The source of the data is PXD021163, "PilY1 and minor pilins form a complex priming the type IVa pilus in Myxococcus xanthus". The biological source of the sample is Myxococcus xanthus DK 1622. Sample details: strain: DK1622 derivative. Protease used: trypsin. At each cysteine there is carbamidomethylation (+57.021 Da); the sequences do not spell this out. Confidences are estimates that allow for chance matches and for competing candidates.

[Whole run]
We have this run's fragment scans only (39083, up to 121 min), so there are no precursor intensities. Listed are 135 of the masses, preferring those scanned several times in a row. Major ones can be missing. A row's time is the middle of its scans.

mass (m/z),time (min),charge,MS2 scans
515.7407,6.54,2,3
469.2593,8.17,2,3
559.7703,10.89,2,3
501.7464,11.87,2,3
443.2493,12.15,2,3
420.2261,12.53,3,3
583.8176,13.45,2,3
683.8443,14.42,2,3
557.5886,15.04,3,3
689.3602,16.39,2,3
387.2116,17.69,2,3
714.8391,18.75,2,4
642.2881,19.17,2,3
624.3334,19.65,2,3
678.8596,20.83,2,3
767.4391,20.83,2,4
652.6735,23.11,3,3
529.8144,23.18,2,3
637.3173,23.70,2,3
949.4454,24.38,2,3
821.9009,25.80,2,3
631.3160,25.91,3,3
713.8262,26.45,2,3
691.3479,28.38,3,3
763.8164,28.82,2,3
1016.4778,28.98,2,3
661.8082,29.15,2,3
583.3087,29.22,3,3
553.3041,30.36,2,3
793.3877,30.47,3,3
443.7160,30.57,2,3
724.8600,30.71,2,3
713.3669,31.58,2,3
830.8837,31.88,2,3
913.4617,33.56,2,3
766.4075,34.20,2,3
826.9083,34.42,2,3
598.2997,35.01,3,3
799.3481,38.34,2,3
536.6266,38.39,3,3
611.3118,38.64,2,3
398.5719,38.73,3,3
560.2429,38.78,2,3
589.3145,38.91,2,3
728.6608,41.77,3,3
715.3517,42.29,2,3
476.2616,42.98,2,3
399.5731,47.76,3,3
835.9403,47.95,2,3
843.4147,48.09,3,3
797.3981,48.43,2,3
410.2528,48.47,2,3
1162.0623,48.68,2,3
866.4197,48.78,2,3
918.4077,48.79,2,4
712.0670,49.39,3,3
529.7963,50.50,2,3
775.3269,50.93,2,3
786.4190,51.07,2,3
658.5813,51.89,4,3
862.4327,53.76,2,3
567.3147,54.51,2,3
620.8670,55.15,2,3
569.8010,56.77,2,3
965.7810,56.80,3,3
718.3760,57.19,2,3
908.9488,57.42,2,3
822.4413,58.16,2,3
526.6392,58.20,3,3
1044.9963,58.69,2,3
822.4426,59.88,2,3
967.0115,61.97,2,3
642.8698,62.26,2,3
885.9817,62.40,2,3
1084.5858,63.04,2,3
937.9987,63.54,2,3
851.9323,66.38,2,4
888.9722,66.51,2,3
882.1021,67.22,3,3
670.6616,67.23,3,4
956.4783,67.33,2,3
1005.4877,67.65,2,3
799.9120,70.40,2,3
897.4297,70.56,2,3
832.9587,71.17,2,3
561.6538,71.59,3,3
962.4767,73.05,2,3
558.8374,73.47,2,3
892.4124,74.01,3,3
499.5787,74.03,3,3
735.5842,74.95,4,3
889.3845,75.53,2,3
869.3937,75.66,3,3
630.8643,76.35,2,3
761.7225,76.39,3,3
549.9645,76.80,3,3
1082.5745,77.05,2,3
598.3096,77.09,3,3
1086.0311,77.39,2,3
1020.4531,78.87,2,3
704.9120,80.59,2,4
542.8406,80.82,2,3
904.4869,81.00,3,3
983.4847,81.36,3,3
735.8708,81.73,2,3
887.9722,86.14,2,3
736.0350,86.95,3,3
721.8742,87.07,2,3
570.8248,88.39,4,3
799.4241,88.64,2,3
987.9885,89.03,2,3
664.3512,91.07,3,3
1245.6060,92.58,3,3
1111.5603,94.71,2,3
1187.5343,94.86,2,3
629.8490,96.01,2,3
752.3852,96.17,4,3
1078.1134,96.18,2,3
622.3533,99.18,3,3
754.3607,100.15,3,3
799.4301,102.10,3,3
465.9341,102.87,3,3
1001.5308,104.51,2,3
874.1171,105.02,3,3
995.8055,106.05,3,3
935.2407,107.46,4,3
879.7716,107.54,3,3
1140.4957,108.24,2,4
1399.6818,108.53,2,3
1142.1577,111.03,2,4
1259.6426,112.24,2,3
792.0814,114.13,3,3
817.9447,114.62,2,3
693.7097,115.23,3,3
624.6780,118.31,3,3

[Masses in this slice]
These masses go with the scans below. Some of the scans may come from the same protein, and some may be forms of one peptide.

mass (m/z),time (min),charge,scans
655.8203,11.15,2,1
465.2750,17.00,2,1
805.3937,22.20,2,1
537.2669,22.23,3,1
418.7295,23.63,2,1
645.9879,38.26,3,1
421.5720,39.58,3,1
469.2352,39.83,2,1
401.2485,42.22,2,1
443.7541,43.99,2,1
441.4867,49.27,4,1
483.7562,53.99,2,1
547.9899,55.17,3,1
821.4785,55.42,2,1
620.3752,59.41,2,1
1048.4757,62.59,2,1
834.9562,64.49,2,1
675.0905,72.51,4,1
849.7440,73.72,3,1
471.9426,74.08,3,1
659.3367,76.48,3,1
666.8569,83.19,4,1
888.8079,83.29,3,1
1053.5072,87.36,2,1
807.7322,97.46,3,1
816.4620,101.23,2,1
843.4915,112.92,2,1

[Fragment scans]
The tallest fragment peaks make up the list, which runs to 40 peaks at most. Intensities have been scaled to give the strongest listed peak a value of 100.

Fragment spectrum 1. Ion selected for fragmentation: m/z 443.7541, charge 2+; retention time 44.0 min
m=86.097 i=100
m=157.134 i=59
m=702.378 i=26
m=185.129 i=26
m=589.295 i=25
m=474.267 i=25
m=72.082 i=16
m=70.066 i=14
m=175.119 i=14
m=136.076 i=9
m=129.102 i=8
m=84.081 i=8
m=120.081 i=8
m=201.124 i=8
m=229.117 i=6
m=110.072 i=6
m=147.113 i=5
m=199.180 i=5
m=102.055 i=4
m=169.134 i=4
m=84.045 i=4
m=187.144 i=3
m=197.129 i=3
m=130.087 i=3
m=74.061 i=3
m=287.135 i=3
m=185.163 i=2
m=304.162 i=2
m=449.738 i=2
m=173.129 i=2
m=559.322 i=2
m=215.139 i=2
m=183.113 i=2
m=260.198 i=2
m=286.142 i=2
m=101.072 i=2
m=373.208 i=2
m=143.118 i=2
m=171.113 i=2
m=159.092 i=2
Proposed peptides:
* ALLDGIER [0.99]
Source protein: M20 (Carboxypeptidase Ss1) subfamily protein (MXAN_5097, Q1D272)
What each peak is: imm. E-H2O = 84.045, imm. L/I = 86.097, imm. E = 102.055, int GI-CO = 143.118, a2 = 157.134, int GI = 171.113, y1 = 175.119, b2 = 185.129, int LD-CO = 201.124, int LD = 229.117, y5-H2O 2+ = 286.142, y2-NH3 = 287.135, y2 = 304.162, y4 = 474.267, y5 = 589.295, y6 = 702.378

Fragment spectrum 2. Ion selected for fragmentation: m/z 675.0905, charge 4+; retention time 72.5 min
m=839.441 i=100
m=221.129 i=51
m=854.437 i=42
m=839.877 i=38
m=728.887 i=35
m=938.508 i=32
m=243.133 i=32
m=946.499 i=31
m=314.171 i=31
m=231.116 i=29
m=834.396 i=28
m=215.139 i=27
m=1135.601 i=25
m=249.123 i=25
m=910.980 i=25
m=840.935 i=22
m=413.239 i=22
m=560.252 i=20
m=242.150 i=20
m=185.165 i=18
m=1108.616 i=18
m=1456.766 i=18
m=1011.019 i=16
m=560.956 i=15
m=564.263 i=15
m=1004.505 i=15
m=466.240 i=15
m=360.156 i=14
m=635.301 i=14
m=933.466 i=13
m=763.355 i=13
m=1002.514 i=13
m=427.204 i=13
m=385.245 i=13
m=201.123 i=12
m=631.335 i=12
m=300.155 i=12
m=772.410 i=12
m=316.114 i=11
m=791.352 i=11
Proposed peptides:
* FTEADLEALGGHPELLAVAQAHHDR [0.99]
Source protein: arsenite-transporting ATPase (MXAN_5817, Q1D069)
What each peak is: a2 = 221.129, b2-H2O = 231.116, int ALG = 242.150, b2 = 249.123, int ADL = 300.155, int EAD = 316.114, b3-H2O = 360.156, y3 = 427.204, y4 = 564.263, y18 3+ = 631.335, y5 = 635.301, y13 2+ = 728.887, y6 = 763.355, y7 = 834.396, y16 2+ = 854.437, y17 2+ = 910.980, y8 = 933.466, y18 2+ = 946.499, y19-NH3 2+ = 1002.514, y9 = 1004.505, y19 2+ = 1011.019, y13 = 1456.766
Probable co-eluting peptide: LEAVVPYLGYAR, charge 2, m/z 675.87; its peaks: b2 = 243.133, b3 = 314.171, b4 = 413.239, y4 = 466.240, y7 = 839.441, y8 = 938.508, y10 = 1108.616

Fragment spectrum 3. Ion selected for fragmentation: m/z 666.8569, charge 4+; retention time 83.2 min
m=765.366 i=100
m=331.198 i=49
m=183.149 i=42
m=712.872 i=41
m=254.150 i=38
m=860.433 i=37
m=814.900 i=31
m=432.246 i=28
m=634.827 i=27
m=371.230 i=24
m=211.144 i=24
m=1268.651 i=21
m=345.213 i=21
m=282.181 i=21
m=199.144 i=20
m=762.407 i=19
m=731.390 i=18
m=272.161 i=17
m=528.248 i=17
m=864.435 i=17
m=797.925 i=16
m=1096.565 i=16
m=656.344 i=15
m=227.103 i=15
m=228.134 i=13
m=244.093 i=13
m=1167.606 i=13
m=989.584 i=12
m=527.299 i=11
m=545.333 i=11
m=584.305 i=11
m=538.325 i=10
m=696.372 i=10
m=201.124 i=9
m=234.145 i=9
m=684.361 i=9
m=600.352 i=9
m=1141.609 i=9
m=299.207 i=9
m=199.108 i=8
Proposed peptides:
* GFKPLGMEPIAVGVTADADHIITPSK [0.99]
Source protein: Beta-ketoacyl synthase family protein (MXAN_5868, Q1D018)
What each peak is: int PL-CO = 183.149, int TP = 199.108, int VT = 201.124, int PL = 211.144, int EP = 227.103, int AVG = 228.134, y2 = 234.145, int VTA-H2O = 254.150, int VTA = 272.161, int PIA = 282.181, y3 = 331.198, y4 = 432.246, int PLGME = 528.248, y5 = 545.333, y11 2+ = 584.305, b6 = 600.352, y12 2+ = 634.827, y13 2+ = 684.361, y14 2+ = 712.872, b7 = 731.390, y15 2+ = 762.407, y16 2+ = 797.925, b8 = 860.433, y10 = 1096.565, b11 = 1141.609, y11 = 1167.606, y12 = 1268.651

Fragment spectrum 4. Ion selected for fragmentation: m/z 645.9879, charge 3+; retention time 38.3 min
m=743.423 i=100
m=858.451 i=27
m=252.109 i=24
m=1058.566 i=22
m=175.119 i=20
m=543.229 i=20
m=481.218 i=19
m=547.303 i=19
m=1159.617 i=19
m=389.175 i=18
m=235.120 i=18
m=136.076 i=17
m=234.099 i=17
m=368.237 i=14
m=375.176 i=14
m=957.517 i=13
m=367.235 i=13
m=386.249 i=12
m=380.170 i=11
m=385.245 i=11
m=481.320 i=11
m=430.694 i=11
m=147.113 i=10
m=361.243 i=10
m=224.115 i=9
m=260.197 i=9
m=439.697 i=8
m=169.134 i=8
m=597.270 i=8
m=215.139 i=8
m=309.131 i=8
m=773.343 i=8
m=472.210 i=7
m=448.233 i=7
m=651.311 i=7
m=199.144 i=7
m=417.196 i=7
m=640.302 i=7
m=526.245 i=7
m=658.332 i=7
Proposed peptides:
* GGHGAYPHTTVDPVVMAAR [0.99]
Source protein: M20 (Carboxypeptidase Ss1) subfamily protein (MXAN_5097, Q1D272)
What each peak is: imm. Y = 136.076, y1 = 175.119, int VV = 199.144, a3 = 224.115, b3-H2O = 234.099, int PH = 235.120, b3 = 252.109, b4 = 309.131, b5 = 380.170, b8 2+ = 389.175, int TTVD = 417.196, b9-H2O 2+ = 430.694, b9 2+ = 439.697, y4 = 448.233, b10-H2O 2+ = 481.218, b6 = 543.229, y5 = 547.303, b12 2+ = 597.270, int PHTTVD = 651.311, y7 = 743.423, y8 = 858.451, y9 = 957.517, y10 = 1058.566, y11 = 1159.617

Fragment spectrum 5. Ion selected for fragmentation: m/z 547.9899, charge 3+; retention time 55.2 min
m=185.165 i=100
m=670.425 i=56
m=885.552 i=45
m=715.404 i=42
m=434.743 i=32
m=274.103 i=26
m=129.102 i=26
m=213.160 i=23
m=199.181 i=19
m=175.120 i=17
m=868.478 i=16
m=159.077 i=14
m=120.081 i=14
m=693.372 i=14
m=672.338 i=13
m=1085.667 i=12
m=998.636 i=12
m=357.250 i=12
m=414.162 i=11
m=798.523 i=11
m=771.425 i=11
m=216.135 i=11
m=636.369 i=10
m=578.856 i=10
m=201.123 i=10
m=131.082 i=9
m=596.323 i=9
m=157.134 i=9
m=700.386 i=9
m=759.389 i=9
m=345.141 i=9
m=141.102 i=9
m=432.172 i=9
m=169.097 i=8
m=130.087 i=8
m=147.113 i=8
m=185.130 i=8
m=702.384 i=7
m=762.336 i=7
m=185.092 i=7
Proposed peptides:
* VISADASISKPLTALR [0.99]
Source protein: Beta-ketoacyl synthase family protein (MXAN_5868, Q1D018)
What each peak is: int SA-CO = 131.082, int AL-CO = 157.134, int SA = 159.077, y1 = 175.120, int AL = 185.130, a2 = 185.165, int IS = 201.123, b2 = 213.160, int SK = 216.135, int SAD = 274.103, int SADA = 345.141, y11 2+ = 578.856, y12 2+ = 636.369, y6 = 670.425, y14 2+ = 715.404, y7 = 798.523, y8 = 885.552, y9 = 998.636, y10 = 1085.667

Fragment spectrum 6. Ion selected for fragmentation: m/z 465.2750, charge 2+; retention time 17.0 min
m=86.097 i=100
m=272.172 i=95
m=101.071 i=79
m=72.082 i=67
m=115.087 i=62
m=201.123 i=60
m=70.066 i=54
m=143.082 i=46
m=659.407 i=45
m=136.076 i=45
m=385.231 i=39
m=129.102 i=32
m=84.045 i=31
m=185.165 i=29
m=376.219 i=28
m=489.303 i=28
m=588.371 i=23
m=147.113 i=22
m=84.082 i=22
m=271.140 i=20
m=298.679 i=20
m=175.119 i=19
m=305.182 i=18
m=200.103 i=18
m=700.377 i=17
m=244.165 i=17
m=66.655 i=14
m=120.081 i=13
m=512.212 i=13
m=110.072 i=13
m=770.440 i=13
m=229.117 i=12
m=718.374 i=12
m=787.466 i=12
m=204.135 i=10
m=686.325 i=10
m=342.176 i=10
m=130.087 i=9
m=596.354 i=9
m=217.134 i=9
Proposed peptides:
* AAQAVLAGTK [0.99]
Source protein: arsenite-transporting ATPase (MXAN_5817, Q1D069)
What each peak is: imm. V = 72.082, imm. Q-NH3 = 84.045, imm. K-NH3 = 84.082, imm. L/I = 86.097, imm. Q = 101.071, a2 = 115.087, y1-H2O = 129.102, y1-NH3 = 130.087, b2 = 143.082, y1 = 147.113, int AQ = 200.103, b3 = 271.140, y3 = 305.182, b4 = 342.176, y4 = 376.219, y8-H2O 2+ = 385.231, y5 = 489.303, y6 = 588.371, y7 = 659.407, y8-NH3 = 770.440, y8 = 787.466

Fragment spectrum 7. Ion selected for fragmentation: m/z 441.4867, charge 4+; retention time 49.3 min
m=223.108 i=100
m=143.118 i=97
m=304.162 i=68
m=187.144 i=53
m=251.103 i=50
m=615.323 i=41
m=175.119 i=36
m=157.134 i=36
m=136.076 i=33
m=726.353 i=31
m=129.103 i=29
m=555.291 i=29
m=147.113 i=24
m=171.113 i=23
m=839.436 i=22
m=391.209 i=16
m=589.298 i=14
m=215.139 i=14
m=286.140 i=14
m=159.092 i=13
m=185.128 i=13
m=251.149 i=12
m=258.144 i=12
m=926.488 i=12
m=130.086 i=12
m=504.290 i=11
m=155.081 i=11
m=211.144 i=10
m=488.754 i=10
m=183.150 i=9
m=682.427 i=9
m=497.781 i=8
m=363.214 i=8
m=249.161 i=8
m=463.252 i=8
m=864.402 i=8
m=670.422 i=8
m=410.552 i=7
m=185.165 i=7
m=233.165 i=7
Proposed peptides:
* AVSYLPGVHLHAVDER [0.99]
Source protein: Glycosyl transferase family protein (MXAN_4616, Q1D3I9)
What each peak is: imm. Y = 136.076, a2 = 143.118, int PG = 155.081, b2 = 171.113, y1 = 175.119, int LP-CO = 183.150, int LP = 211.144, int SY-CO = 223.108, int SY = 251.103, int HL = 251.149, b3 = 258.144, int AVD = 286.140, y2 = 304.162, int PGVH = 391.209, y11 3+ = 410.552, int VSYL = 463.252, y8 2+ = 488.754, int PGVHL = 504.290, y5 = 589.298, y11 2+ = 615.323, y6 = 726.353, y7 = 839.436

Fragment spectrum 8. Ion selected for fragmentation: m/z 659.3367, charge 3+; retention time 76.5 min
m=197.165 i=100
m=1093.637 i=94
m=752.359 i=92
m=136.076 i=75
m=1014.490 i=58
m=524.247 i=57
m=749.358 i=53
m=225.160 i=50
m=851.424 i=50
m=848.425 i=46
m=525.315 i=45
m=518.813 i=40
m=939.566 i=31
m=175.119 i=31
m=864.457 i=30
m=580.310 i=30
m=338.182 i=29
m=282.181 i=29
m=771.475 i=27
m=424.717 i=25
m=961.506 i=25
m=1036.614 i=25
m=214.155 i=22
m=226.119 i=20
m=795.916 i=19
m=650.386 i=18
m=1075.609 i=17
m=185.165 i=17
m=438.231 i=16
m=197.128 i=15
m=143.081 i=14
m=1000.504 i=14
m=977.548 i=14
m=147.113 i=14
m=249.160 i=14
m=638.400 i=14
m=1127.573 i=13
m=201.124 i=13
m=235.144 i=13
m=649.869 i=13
Proposed peptides:
* SHEGLPQVLYVGDLEYR at M+1 [0.99]
Source protein: Glycosyl transferase family protein (MXAN_4616, Q1D3I9)
What each peak is: imm. Y = 136.076, y1 = 175.119, int PQ = 226.119, y2 = 338.182, b8 2+ = 424.717, b5 = 524.247, y4 = 580.310, b7 = 749.358, y6 = 752.359, b8 = 848.425, y7 = 851.424, b9 = 961.506, y8 = 1014.490, y9 = 1127.573

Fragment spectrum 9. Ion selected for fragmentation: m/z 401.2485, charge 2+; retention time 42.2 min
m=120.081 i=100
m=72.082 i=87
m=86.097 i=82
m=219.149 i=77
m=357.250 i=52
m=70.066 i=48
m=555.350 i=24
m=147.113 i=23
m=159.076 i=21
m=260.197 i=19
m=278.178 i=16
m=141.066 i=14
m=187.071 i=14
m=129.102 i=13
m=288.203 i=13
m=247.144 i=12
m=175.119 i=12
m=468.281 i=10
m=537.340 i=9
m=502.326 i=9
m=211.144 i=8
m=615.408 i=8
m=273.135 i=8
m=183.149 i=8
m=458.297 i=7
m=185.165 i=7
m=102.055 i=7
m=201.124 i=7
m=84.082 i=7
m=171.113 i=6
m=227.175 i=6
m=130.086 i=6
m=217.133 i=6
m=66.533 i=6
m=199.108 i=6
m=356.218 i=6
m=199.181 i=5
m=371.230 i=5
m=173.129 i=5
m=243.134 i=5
Proposed peptides:
* VFPTPLK [0.99]
Source protein: Beta-ketoacyl synthase family protein (MXAN_5868, Q1D018)
What each peak is: imm. P = 70.066, imm. V = 72.082, imm. K-NH3 = 84.082, imm. L/I = 86.097, imm. F = 120.081, y1-H2O = 129.102, y1-NH3 = 130.086, y1 = 147.113, int PT-CO = 171.113, int PL-CO = 183.149, int PT = 199.108, int PL = 211.144, a2 = 219.149, b2 = 247.144, y2 = 260.197, y5 2+ = 278.178, y3 = 357.250, y4 = 458.297, y5-H2O = 537.340, y5 = 555.350

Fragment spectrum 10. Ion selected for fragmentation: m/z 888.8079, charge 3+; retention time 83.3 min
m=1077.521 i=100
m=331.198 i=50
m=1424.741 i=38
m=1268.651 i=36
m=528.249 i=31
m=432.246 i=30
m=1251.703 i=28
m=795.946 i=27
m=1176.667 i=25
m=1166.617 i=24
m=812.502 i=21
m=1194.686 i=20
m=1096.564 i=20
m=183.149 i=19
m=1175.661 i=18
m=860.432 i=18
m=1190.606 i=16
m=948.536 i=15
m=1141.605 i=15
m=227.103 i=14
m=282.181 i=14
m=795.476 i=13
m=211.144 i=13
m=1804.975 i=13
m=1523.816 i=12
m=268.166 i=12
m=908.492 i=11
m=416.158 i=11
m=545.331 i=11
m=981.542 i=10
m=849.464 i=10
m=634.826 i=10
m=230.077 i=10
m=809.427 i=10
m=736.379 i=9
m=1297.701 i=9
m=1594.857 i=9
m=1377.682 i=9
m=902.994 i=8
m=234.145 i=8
Same neutral mass as scan 3, in a different charge state and at about the same time. Recurring here: scan 3's b11, y2, y3, y4, y5, y10, y12 and y12 2+.
Proposed peptides:
* GFKPLGMEPIAVGVTADADHIITPSK [0.99]
Source protein: Beta-ketoacyl synthase family protein (MXAN_5868, Q1D018)
What each peak is: int PL-CO = 183.149, int PL = 211.144, int EP = 227.103, y2 = 234.145, int PLG = 268.166, int PIA = 282.181, y3 = 331.198, y4 = 432.246, int PLGME = 528.249, y5 = 545.331, y12 2+ = 634.826, y7 = 795.476, b8 = 860.432, y18 2+ = 902.994, y9 = 981.542, y10 = 1096.564, b11 = 1141.605, y23 2+ = 1166.617, y12 = 1268.651, b13 = 1297.701, y14 = 1424.741, y15 = 1523.816, y16 = 1594.857, y18 = 1804.975

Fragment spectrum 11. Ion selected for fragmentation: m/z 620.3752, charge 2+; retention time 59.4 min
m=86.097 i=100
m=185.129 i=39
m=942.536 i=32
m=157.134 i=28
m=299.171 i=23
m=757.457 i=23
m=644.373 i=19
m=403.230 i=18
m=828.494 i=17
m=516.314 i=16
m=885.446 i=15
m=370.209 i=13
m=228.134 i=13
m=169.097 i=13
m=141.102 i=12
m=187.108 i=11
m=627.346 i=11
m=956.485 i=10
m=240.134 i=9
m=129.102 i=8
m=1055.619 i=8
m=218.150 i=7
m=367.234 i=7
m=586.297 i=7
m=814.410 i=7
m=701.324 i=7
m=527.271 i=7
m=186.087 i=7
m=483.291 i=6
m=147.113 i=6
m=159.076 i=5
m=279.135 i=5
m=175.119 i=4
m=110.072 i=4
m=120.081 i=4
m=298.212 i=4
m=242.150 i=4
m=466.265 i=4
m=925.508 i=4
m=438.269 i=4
Proposed peptides:
* LAINAIQLGQAK [0.99]
Source protein: Beta-ketoacyl synthase family protein (MXAN_5868, Q1D018)
What each peak is: imm. L/I = 86.097, y1-H2O = 129.102, y1 = 147.113, a2 = 157.134, b2 = 185.129, int NA = 186.087, y2 = 218.150, int IN = 228.134, int IQ = 242.150, b3 = 298.212, int AIN = 299.171, int AINA = 370.209, y4 = 403.230, b5-NH3 = 466.265, b5 = 483.291, y5 = 516.314, y6-NH3 = 627.346, y6 = 644.373, y7 = 757.457, y8 = 828.494, y9-NH3 = 925.508, y9 = 942.536, y10 = 1055.619

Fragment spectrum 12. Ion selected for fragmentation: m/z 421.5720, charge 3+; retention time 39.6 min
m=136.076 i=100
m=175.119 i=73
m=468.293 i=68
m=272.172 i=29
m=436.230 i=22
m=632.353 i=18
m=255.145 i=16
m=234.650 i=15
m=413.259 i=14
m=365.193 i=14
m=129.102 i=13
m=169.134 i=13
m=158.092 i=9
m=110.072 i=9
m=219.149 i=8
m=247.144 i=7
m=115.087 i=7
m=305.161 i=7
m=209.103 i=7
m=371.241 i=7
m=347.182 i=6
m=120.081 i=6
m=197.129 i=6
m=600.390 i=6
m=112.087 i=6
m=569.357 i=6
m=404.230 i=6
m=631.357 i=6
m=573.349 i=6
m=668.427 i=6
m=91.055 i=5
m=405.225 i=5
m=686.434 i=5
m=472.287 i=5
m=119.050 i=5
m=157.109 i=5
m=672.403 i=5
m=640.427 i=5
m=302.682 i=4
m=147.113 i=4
Proposed peptides:
* NLHAPVYPVPR [0.99]
Source protein: arsenite-transporting ATPase (MXAN_5817, Q1D069)
What each peak is: imm. H = 110.072, imm. R-NH3 = 112.087, imm. Y = 136.076, y1-H2O = 157.109, y1-NH3 = 158.092, int PV-CO = 169.134, y1 = 175.119, int PV = 197.129, int HA = 209.103, y4 2+ = 234.650, y2-NH3 = 255.145, y2 = 272.172, b3-H2O = 347.182, b3 = 365.193, y3 = 371.241, int HAPV = 405.225, b4 = 436.230, y4 = 468.293, y5 = 631.357, b6 = 632.353

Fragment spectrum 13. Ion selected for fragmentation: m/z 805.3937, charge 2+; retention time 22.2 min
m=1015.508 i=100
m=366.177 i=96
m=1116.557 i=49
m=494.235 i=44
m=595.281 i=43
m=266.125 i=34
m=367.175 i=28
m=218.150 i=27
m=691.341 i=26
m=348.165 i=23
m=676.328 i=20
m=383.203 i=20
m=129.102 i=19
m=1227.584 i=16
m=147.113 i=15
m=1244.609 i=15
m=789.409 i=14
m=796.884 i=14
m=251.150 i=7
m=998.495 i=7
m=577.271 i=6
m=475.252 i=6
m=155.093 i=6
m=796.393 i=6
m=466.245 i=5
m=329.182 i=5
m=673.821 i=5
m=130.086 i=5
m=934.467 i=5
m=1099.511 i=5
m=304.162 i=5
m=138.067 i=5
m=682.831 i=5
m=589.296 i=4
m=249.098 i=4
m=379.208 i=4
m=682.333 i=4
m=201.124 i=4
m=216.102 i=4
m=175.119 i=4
Proposed peptides:
* DLHQTPELSNQEAK [0.99]
Source protein: M20 (Carboxypeptidase Ss1) subfamily protein (MXAN_5097, Q1D272)
What each peak is: y1-H2O = 129.102, y1-NH3 = 130.086, y1 = 147.113, a2 = 201.124, y2 = 218.150, int LH = 251.150, int HQ = 266.125, y3-H2O = 329.182, b3-H2O = 348.165, b3 = 366.177, int HQT = 367.175, int LHQ = 379.208, a4 = 466.245, y4 = 475.252, b4 = 494.235, b5-H2O = 577.271, y5 = 589.296, b5 = 595.281, y6 = 676.328, y12-H2O 2+ = 682.333, y12-NH3 2+ = 682.831, y12 2+ = 691.341, y7 = 789.409, precursor-H2O 2+ = 796.393, precursor-NH3 2+ = 796.884, b8 = 934.467, y9 = 1015.508, y10 = 1116.557, y11-NH3 = 1227.584, y11 = 1244.609

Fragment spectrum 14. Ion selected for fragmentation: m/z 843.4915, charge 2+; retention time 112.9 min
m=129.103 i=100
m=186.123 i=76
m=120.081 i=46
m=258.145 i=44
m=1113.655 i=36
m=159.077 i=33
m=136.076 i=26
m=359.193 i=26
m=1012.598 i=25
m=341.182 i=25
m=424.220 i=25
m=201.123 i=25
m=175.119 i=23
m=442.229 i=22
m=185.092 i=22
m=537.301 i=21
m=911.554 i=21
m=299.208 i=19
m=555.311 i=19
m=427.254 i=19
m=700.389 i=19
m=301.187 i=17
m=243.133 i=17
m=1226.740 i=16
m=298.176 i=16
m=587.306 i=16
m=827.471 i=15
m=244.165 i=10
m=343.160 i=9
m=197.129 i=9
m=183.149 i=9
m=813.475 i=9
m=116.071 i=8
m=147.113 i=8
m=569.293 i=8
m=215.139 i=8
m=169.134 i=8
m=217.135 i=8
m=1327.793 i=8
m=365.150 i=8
Proposed peptides:
* TGVTTLTTAALELLGKP [0.99]
Source protein: M20 (Carboxypeptidase Ss1) subfamily protein (MXAN_5097, Q1D272)
What each peak is: y1 = 116.071, b2 = 159.077, y2 = 244.165, b3 = 258.145, int LGK = 299.208, y3 = 301.187, b4-H2O = 341.182, b4 = 359.193, int ALEL = 427.254, b5-H2O = 442.229, b6-H2O = 555.311, y9 = 911.554, y10 = 1012.598, y11 = 1113.655, y12 = 1226.740, y13 = 1327.793

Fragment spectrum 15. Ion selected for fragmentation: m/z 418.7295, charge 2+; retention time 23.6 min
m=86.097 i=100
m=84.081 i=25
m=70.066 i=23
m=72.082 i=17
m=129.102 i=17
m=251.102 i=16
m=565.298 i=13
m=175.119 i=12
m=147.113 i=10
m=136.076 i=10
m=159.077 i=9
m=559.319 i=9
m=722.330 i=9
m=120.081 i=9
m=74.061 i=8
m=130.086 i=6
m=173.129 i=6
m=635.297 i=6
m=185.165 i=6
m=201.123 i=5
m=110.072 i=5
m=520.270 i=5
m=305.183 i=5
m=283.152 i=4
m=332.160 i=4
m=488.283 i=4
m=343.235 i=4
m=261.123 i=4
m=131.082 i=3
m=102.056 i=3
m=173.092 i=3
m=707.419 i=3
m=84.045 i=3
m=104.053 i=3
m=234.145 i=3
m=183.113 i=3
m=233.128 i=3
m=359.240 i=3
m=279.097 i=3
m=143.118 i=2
Proposed peptides:
* TGLPYASK [0.99]
Source protein: M20 (Carboxypeptidase Ss1) subfamily protein (MXAN_5097, Q1D272)
What each peak is: imm. P = 70.066, a1 = 74.061, imm. K-NH3 = 84.081, imm. L/I = 86.097, y1-H2O = 129.102, y1-NH3 = 130.086, a2 = 131.082, imm. Y = 136.076, y1 = 147.113, b2 = 159.077, int PY-CO = 233.128, y2 = 234.145, int PY = 261.123, y5 2+ = 283.152, y3 = 305.183, int PYA = 332.160, y5 = 565.298

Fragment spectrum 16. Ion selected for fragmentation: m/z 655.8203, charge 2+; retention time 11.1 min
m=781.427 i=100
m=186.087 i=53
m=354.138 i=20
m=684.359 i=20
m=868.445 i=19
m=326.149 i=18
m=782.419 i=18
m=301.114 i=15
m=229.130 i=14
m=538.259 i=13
Proposed peptides:
* AGGADASPPAAGGSPK [0.90]
Source protein: Nuclease SbcCD, C subunit (sbcC, Q1DDQ3)
What each peak is: b3 = 186.087, int GGAD = 301.114, b5-H2O = 354.138, y8 = 684.359, y9 = 781.427, y10 = 868.445

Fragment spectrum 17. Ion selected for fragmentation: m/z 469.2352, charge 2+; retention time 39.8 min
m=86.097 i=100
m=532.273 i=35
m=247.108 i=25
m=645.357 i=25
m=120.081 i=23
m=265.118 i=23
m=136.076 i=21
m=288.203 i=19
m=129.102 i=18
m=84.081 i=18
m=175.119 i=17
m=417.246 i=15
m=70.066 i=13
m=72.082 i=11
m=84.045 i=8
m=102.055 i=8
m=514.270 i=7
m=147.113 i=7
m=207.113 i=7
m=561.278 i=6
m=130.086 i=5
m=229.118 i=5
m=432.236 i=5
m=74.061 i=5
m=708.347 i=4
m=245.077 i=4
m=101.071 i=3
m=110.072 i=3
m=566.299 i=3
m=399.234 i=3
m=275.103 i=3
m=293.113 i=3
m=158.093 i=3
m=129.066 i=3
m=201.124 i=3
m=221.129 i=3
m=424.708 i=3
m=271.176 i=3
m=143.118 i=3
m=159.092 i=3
Proposed peptides:
* EYLDELR [0.99]
Source protein: Beta-ketoacyl synthase family protein (MXAN_5868, Q1D018)
What each peak is: imm. E-H2O = 84.045, imm. L/I = 86.097, a1 = 102.055, imm. Y = 136.076, y1-NH3 = 158.093, y1 = 175.119, int LD-CO = 201.124, int LD = 229.118, int DE = 245.077, a2 = 265.118, y2-NH3 = 271.176, b2-H2O = 275.103, y2 = 288.203, b2 = 293.113, y3-H2O = 399.234, y3 = 417.246, y4 = 532.273, y5 = 645.357

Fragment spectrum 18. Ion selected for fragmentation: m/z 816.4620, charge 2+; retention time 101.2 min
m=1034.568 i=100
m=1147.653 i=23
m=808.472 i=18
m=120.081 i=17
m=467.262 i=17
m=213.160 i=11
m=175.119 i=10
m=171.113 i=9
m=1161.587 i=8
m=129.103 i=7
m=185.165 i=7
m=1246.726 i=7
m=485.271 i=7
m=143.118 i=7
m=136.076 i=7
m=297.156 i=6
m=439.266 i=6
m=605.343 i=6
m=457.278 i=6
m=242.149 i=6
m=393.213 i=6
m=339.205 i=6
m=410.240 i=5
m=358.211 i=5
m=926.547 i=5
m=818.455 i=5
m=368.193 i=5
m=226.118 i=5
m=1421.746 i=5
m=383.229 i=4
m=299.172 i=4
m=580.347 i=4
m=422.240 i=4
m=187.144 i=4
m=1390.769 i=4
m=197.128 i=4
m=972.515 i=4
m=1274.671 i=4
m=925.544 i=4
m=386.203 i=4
Proposed peptides:
* GLAGSVIPEPLFLYR [0.99]
Source protein: Glycosyl transferase family protein (MXAN_4616, Q1D3I9)
What each peak is: imm. F = 120.081, imm. Y = 136.076, a2 = 143.118, b2 = 171.113, y1 = 175.119, int VI-CO = 185.165, int VI = 213.160, b3 = 242.149, b4 = 299.172, a5 = 358.211, b5-H2O = 368.193, b5 = 386.203, a6 = 457.278, b6-H2O = 467.262, b6 = 485.271, b7-H2O = 580.347, y6 = 808.472, y9 = 1147.653, y10 = 1246.726, y12 = 1390.769

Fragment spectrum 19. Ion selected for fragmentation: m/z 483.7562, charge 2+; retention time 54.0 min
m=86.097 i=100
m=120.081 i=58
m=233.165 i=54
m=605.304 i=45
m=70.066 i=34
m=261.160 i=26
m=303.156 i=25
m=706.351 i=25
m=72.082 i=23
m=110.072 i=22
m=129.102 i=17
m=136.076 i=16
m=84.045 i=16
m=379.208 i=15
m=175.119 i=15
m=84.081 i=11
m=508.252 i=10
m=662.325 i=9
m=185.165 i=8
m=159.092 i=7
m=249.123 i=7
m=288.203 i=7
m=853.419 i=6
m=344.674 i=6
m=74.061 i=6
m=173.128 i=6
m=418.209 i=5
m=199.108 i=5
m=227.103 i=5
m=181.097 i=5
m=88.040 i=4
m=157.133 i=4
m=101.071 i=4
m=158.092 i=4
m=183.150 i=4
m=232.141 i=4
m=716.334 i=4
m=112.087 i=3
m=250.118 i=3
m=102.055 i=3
Proposed peptides:
* LFTPEFGR [0.99]
Source protein: arsenite-transporting ATPase (MXAN_5817, Q1D069)
What each peak is: imm. P = 70.066, imm. T = 74.061, imm. E-H2O = 84.045, imm. L/I = 86.097, imm. E = 102.055, imm. R-NH3 = 112.087, imm. F = 120.081, y1-NH3 = 158.092, y1 = 175.119, int TP-H2O = 181.097, int TP = 199.108, int PE = 227.103, y2 = 232.141, a2 = 233.165, int FT = 249.123, b2 = 261.160, y5 2+ = 303.156, y6-H2O 2+ = 344.674, y3 = 379.208, y7-H2O 2+ = 418.209, y4 = 508.252, y5 = 605.304, y6 = 706.351, y7 = 853.419

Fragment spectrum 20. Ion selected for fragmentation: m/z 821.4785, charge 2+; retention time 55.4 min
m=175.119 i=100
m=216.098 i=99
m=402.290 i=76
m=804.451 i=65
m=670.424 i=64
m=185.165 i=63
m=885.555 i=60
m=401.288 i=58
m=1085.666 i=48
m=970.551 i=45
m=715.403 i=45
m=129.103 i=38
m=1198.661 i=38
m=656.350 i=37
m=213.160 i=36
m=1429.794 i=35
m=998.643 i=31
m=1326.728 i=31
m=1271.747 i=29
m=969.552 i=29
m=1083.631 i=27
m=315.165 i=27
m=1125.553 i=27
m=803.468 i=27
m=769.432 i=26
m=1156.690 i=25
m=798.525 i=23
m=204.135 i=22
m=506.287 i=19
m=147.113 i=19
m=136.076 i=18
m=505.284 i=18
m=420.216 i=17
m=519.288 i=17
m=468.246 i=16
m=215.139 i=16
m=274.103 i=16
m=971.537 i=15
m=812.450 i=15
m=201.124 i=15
Same neutral mass as scan 5, in a different charge state and at about the same time. The peaks in common include that scan's b2, y1, y6, y7, y8, y9, y10 and y14 2+.
Proposed peptides:
* VISADASISKPLTALR [0.99]
Source protein: Beta-ketoacyl synthase family protein (MXAN_5868, Q1D018)
What each peak is: y1 = 175.119, a2 = 185.165, int IS = 201.124, b2 = 213.160, int LT = 215.139, int SAD = 274.103, b5-H2O = 468.246, y6 = 670.424, y14 2+ = 715.403, y7 = 798.525, y8 = 885.555, y9 = 998.643, y10 = 1085.666, y11 = 1156.690, y12 = 1271.747, y14 = 1429.794

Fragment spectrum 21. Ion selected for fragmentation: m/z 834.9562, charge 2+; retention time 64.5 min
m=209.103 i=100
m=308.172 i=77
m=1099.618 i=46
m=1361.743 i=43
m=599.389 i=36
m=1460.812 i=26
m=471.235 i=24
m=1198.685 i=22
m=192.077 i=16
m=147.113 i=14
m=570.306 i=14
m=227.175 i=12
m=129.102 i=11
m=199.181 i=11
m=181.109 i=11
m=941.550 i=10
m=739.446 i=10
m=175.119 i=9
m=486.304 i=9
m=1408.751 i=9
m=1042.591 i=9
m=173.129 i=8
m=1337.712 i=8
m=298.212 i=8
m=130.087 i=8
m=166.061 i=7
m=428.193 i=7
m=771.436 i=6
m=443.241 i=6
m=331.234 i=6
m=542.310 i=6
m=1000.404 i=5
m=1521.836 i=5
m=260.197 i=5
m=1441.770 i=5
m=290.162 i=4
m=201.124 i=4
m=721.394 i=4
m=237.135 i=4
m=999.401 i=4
Proposed peptides:
* AHVYVGTGLGDLPTIR [0.99]
Source protein: Beta-ketoacyl synthase family protein (MXAN_5868, Q1D018)
What each peak is: y1 = 175.119, a2 = 181.109, b2 = 209.103, int HV = 237.135, b3-H2O = 290.162, b3 = 308.172, a4 = 443.241, b4 = 471.235, y4 = 486.304, a5 = 542.310, b5 = 570.306, y5 = 599.389, y7 = 771.436, y9 = 941.550, y10 = 1042.591, y11 = 1099.618, y12 = 1198.685, y13 = 1361.743, y14 = 1460.812

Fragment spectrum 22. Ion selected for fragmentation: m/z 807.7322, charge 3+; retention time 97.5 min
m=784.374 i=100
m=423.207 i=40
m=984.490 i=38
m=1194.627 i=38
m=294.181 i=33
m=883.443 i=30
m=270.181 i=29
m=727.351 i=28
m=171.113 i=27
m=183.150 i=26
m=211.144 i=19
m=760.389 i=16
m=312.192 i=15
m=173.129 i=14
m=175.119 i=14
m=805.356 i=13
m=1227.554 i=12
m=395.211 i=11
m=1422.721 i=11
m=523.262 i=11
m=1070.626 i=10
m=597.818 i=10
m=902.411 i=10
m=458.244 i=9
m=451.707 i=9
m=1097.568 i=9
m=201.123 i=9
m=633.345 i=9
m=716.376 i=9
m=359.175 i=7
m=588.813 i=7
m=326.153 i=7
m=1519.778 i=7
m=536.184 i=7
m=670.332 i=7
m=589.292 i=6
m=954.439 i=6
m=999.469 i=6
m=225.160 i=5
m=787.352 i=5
Proposed peptides:
* AVVMGMTDPPPMPLTVGGFYNAR [0.99]
Source protein: Beta-ketoacyl synthase family protein (MXAN_5868, Q1D018)
What each peak is: b2 = 171.113, int TV-CO = 173.129, y1 = 175.119, int PL-CO = 183.150, int TV = 201.123, int PL = 211.144, b3 = 270.181, int PLT-H2O = 294.181, int PLT = 312.192, int PPM = 326.153, int PPPM = 423.207, b5 = 458.244, y4 = 523.262, y11-H2O 2+ = 588.813, y11 2+ = 597.818, int PPPMPL = 633.345, y5 = 670.332, y6 = 727.351, y14 2+ = 760.389, y7 = 784.374, b8-H2O = 787.352, b8 = 805.356, y8 = 883.443, b9 = 902.411, y9 = 984.490, b10 = 999.469, y10 = 1097.568, y11 = 1194.627, b12 = 1227.554, y13 = 1422.721, y14 = 1519.778

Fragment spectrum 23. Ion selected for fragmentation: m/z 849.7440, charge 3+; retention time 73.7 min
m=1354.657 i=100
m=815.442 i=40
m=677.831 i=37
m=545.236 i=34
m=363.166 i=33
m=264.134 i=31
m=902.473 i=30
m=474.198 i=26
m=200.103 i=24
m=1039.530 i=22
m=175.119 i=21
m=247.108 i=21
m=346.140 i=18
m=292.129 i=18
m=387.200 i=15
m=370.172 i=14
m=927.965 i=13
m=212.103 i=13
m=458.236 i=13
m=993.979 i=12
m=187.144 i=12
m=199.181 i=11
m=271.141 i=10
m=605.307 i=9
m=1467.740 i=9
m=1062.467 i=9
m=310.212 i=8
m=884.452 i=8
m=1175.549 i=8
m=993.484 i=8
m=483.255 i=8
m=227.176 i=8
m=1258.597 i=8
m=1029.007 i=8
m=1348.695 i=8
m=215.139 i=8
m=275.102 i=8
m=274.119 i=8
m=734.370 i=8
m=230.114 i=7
Proposed peptides:
* QYAQAMSAGTALPSMHSPLFAPDR [0.99]
Source protein: M20 (Carboxypeptidase Ss1) subfamily protein (MXAN_5097, Q1D272)
What each peak is: y1 = 175.119, int AQ = 200.103, int AGT-H2O = 212.103, int AGT = 230.114, a2 = 264.134, int AQA = 271.141, b2-H2O = 274.119, b2-NH3 = 275.102, b2 = 292.129, b3-NH3 = 346.140, b3 = 363.166, y3-NH3 = 370.172, y3 = 387.200, y4 = 458.236, b4-NH3 = 474.198, b5-NH3 = 545.236, y5 = 605.307, y12 2+ = 677.831, y13 2+ = 734.370, y7 = 815.442, y17 2+ = 884.452, y8 = 902.473, y18 2+ = 927.965, y19 2+ = 993.484, y19 2+ iso1 = 993.979, y20 2+ = 1029.007, y9 = 1039.530, b11-H2O = 1062.467, b12-H2O = 1175.549, y12 = 1354.657, y13 = 1467.740

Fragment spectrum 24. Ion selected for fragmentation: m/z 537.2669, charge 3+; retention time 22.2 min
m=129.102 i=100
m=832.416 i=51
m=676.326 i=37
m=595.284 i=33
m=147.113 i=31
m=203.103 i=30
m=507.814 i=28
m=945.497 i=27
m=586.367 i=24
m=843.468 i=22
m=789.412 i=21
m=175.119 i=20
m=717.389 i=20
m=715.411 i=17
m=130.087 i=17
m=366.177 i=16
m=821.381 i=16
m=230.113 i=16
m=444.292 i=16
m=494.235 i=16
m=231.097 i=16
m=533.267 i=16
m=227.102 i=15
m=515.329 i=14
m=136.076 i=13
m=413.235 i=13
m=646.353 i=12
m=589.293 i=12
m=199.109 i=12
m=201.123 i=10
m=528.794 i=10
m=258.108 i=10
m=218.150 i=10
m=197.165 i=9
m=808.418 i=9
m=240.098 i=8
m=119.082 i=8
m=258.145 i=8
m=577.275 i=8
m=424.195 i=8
Same neutral mass as scan 13, at another charge and at about the same time. Recurring here: scan 13's b3, b4, b5, y1, y2, y5, y6 and y7.
Proposed peptides:
* DLHQTPELSNQEAK [0.99]
Source protein: M20 (Carboxypeptidase Ss1) subfamily protein (MXAN_5097, Q1D272)
What each peak is: y1-H2O = 129.102, y1-NH3 = 130.087, y1 = 147.113, a2 = 201.123, y2 = 218.150, b3 = 366.177, b4 = 494.235, b5-H2O = 577.275, y5 = 589.293, b5 = 595.284, y6 = 676.326, y7 = 789.412, b7 = 821.381
Probable co-eluting peptide: KLDALTEAGR, charge 2, m/z 537.30; its peaks: y1 = 175.119, y5 = 533.267, y6 = 646.353, y7 = 717.389, y8 = 832.416, y9 = 945.497

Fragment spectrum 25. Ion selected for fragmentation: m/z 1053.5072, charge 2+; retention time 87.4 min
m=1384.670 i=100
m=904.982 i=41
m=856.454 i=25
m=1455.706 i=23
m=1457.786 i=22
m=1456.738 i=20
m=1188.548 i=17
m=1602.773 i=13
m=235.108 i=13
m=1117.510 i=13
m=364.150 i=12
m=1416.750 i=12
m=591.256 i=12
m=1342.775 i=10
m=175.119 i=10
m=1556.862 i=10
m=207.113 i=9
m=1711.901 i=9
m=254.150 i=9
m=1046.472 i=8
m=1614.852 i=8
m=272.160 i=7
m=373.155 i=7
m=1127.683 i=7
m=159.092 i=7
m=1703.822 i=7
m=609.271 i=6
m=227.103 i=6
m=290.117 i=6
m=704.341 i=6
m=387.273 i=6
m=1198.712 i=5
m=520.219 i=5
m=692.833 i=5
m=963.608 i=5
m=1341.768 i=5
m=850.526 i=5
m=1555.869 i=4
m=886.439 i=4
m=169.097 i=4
Proposed peptides:
* ITGMTFAPVAACSSFGYGLR [0.99]
Source protein: Beta-ketoacyl synthase family protein (MXAN_5868, Q1D018)
What each peak is: int AP = 169.097, y1 = 175.119, b3-H2O = 254.150, b3 = 272.160, int TGM = 290.117, y13 2+ = 692.833, b7-H2O = 704.341, y8 = 886.439, y9 = 1046.472, y10 = 1117.510, y11 = 1188.548, y13 = 1384.670, y14 = 1455.706, y15 = 1602.773, y16 = 1703.822
Probable co-eluting peptide: AYEWVDGSAYLNHVILVR, charge 2, m/z 1053.05; its peaks: b2 = 235.108, b3 = 364.150, y3 = 387.273, y7 = 850.526, y8 = 963.608, y12 = 1341.768, y14 = 1555.869

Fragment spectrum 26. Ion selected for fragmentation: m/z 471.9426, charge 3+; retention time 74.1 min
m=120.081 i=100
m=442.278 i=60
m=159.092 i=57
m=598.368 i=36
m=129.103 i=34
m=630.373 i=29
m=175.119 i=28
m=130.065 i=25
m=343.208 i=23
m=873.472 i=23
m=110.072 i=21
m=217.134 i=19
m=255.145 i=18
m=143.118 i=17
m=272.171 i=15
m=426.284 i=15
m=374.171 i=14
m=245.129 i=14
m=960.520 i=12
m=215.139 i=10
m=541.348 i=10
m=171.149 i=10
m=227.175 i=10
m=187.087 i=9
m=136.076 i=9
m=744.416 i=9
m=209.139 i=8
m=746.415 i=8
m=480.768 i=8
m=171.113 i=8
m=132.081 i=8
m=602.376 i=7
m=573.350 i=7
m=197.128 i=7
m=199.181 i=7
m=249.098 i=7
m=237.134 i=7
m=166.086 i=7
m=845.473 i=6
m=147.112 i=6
Proposed peptides:
* RVGIFGWGVVAPR [0.99]
Source protein: Beta-ketoacyl synthase family protein (MXAN_5868, Q1D018)
What each peak is: b2-NH3 2+ = 120.081, int GI-CO = 143.118, imm. W = 159.092, int GI = 171.113, y1 = 175.119, y2-NH3 = 255.145, y2 = 272.171, y3 = 343.208, b4 = 426.284, y4 = 442.278, y5 = 541.348, b5 = 573.350, y6 = 598.368, a6 = 602.376, b6 = 630.373, a8 = 845.473, b8 = 873.472

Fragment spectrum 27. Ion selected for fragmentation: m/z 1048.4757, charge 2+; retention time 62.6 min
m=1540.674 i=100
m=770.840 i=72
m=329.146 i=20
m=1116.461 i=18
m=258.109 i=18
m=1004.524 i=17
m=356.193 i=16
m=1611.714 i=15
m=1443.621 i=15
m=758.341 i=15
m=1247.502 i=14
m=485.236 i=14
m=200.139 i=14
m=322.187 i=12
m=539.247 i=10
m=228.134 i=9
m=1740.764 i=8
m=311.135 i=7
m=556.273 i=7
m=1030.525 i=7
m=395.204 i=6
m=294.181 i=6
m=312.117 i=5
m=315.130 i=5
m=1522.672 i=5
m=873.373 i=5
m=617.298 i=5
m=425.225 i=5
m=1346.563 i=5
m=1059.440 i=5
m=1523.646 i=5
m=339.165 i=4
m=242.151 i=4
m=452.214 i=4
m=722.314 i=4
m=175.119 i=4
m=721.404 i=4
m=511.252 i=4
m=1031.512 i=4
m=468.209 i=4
Proposed peptides:
* NLQEAPPVMGGEDFSEYGR [0.99]
Source protein: M20 (Carboxypeptidase Ss1) subfamily protein (MXAN_5097, Q1D272)
What each peak is: y1 = 175.119, a2 = 200.139, b2 = 228.134, int LQ = 242.151, int QE = 258.109, int PPV = 294.181, int QEA-H2O = 311.135, int QEA = 329.146, b3-NH3 = 339.165, b3 = 356.193, y3 = 395.204, int PPVM = 425.225, b4-NH3 = 468.209, b4 = 485.236, b5-NH3 = 539.247, b5 = 556.273, y13 2+ = 722.314, y6 = 758.341, y14 2+ = 770.840, y7 = 873.373, y9 = 1059.440, y10 = 1116.461, y11 = 1247.502, y12 = 1346.563, y13 = 1443.621, y14-H2O = 1522.672, y14-NH3 = 1523.646, y14 = 1540.674, y15 = 1611.714, y16 = 1740.764

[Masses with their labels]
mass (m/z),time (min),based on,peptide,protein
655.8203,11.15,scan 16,AGGADASPPAAGGSPK,sbcC
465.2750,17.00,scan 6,AAQAVLAGTK,arsenite-transporting ATPase (Q1D069)
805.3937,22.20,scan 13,DLHQTPELSNQEAK,M20 (Carboxypeptidase Ss1) subfamily protein (Q1D272)
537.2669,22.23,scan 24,DLHQTPELSNQEAK,M20 (Carboxypeptidase Ss1) subfamily protein (Q1D272)
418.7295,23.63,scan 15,TGLPYASK,M20 (Carboxypeptidase Ss1) subfamily protein (Q1D272)
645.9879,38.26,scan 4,GGHGAYPHTTVDPVVMAAR,M20 (Carboxypeptidase Ss1) subfamily protein (Q1D272)
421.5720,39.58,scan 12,NLHAPVYPVPR,arsenite-transporting ATPase (Q1D069)
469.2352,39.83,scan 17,EYLDELR,Beta-ketoacyl synthase family protein (Q1D018)
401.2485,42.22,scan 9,VFPTPLK,Beta-ketoacyl synthase family protein (Q1D018)
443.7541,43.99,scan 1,ALLDGIER,M20 (Carboxypeptidase Ss1) subfamily protein (Q1D272)
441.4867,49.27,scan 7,AVSYLPGVHLHAVDER,Glycosyl transferase family protein (Q1D3I9)
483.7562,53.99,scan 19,LFTPEFGR,arsenite-transporting ATPase (Q1D069)
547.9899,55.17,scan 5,VISADASISKPLTALR,Beta-ketoacyl synthase family protein (Q1D018)
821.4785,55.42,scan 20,VISADASISKPLTALR,Beta-ketoacyl synthase family protein (Q1D018)
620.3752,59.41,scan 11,LAINAIQLGQAK,Beta-ketoacyl synthase family protein (Q1D018)
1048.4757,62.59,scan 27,NLQEAPPVMGGEDFSEYGR,M20 (Carboxypeptidase Ss1) subfamily protein (Q1D272)
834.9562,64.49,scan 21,AHVYVGTGLGDLPTIR,Beta-ketoacyl synthase family protein (Q1D018)
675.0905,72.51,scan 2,FTEADLEALGGHPELLAVAQAHHDR,arsenite-transporting ATPase (Q1D069)
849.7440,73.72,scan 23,QYAQAMSAGTALPSMHSPLFAPDR,M20 (Carboxypeptidase Ss1) subfamily protein (Q1D272)
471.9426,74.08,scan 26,RVGIFGWGVVAPR,Beta-ketoacyl synthase family protein (Q1D018)
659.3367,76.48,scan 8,SHEGLPQVLYVGDLEYR at M+1,Glycosyl transferase family protein (Q1D3I9)
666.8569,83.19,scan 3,GFKPLGMEPIAVGVTADADHIITPSK,Beta-ketoacyl synthase family protein (Q1D018)
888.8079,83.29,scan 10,GFKPLGMEPIAVGVTADADHIITPSK,Beta-ketoacyl synthase family protein (Q1D018)
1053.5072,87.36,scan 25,ITGMTFAPVAACSSFGYGLR,Beta-ketoacyl synthase family protein (Q1D018)
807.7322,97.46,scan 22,AVVMGMTDPPPMPLTVGGFYNAR,Beta-ketoacyl synthase family protein (Q1D018)
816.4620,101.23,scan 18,GLAGSVIPEPLFLYR,Glycosyl transferase family protein (Q1D3I9)
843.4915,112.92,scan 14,TGVTTLTTAALELLGKP,M20 (Carboxypeptidase Ss1) subfamily protein (Q1D272)

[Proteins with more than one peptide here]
- Scans 1, 4, 13, 14, 15, 23, 24 and 27: 7 peptides of M20 (Carboxypeptidase Ss1) subfamily protein (MXAN_5097, Q1D272). These scans cover residues 46-59, 111-118, 229-247, 302-309, 357-375, 392-415 and 421-437 of its 437 residues.
- Scans 2, 6, 12 and 19: 4 peptides of arsenite-transporting ATPase (MXAN_5817, Q1D069). These scans cover residues 245-279 and 283-301 of its 319 residues.
- Scans 3, 5, 9, 10, 11, 17, 20, 21, 22, 25 and 26: 9 peptides of Beta-ketoacyl synthase family protein (MXAN_5868, Q1D018). These scans cover residues 3-15, 108-123, 194-200, 267-337, 360-385 and 467-473 of its 522 residues.
- Scans 7, 8 and 18: 3 peptides of Glycosyl transferase family protein (MXAN_4616, Q1D3I9). These scans cover residues 72-87, 230-246 and 623-637 of its 750 residues.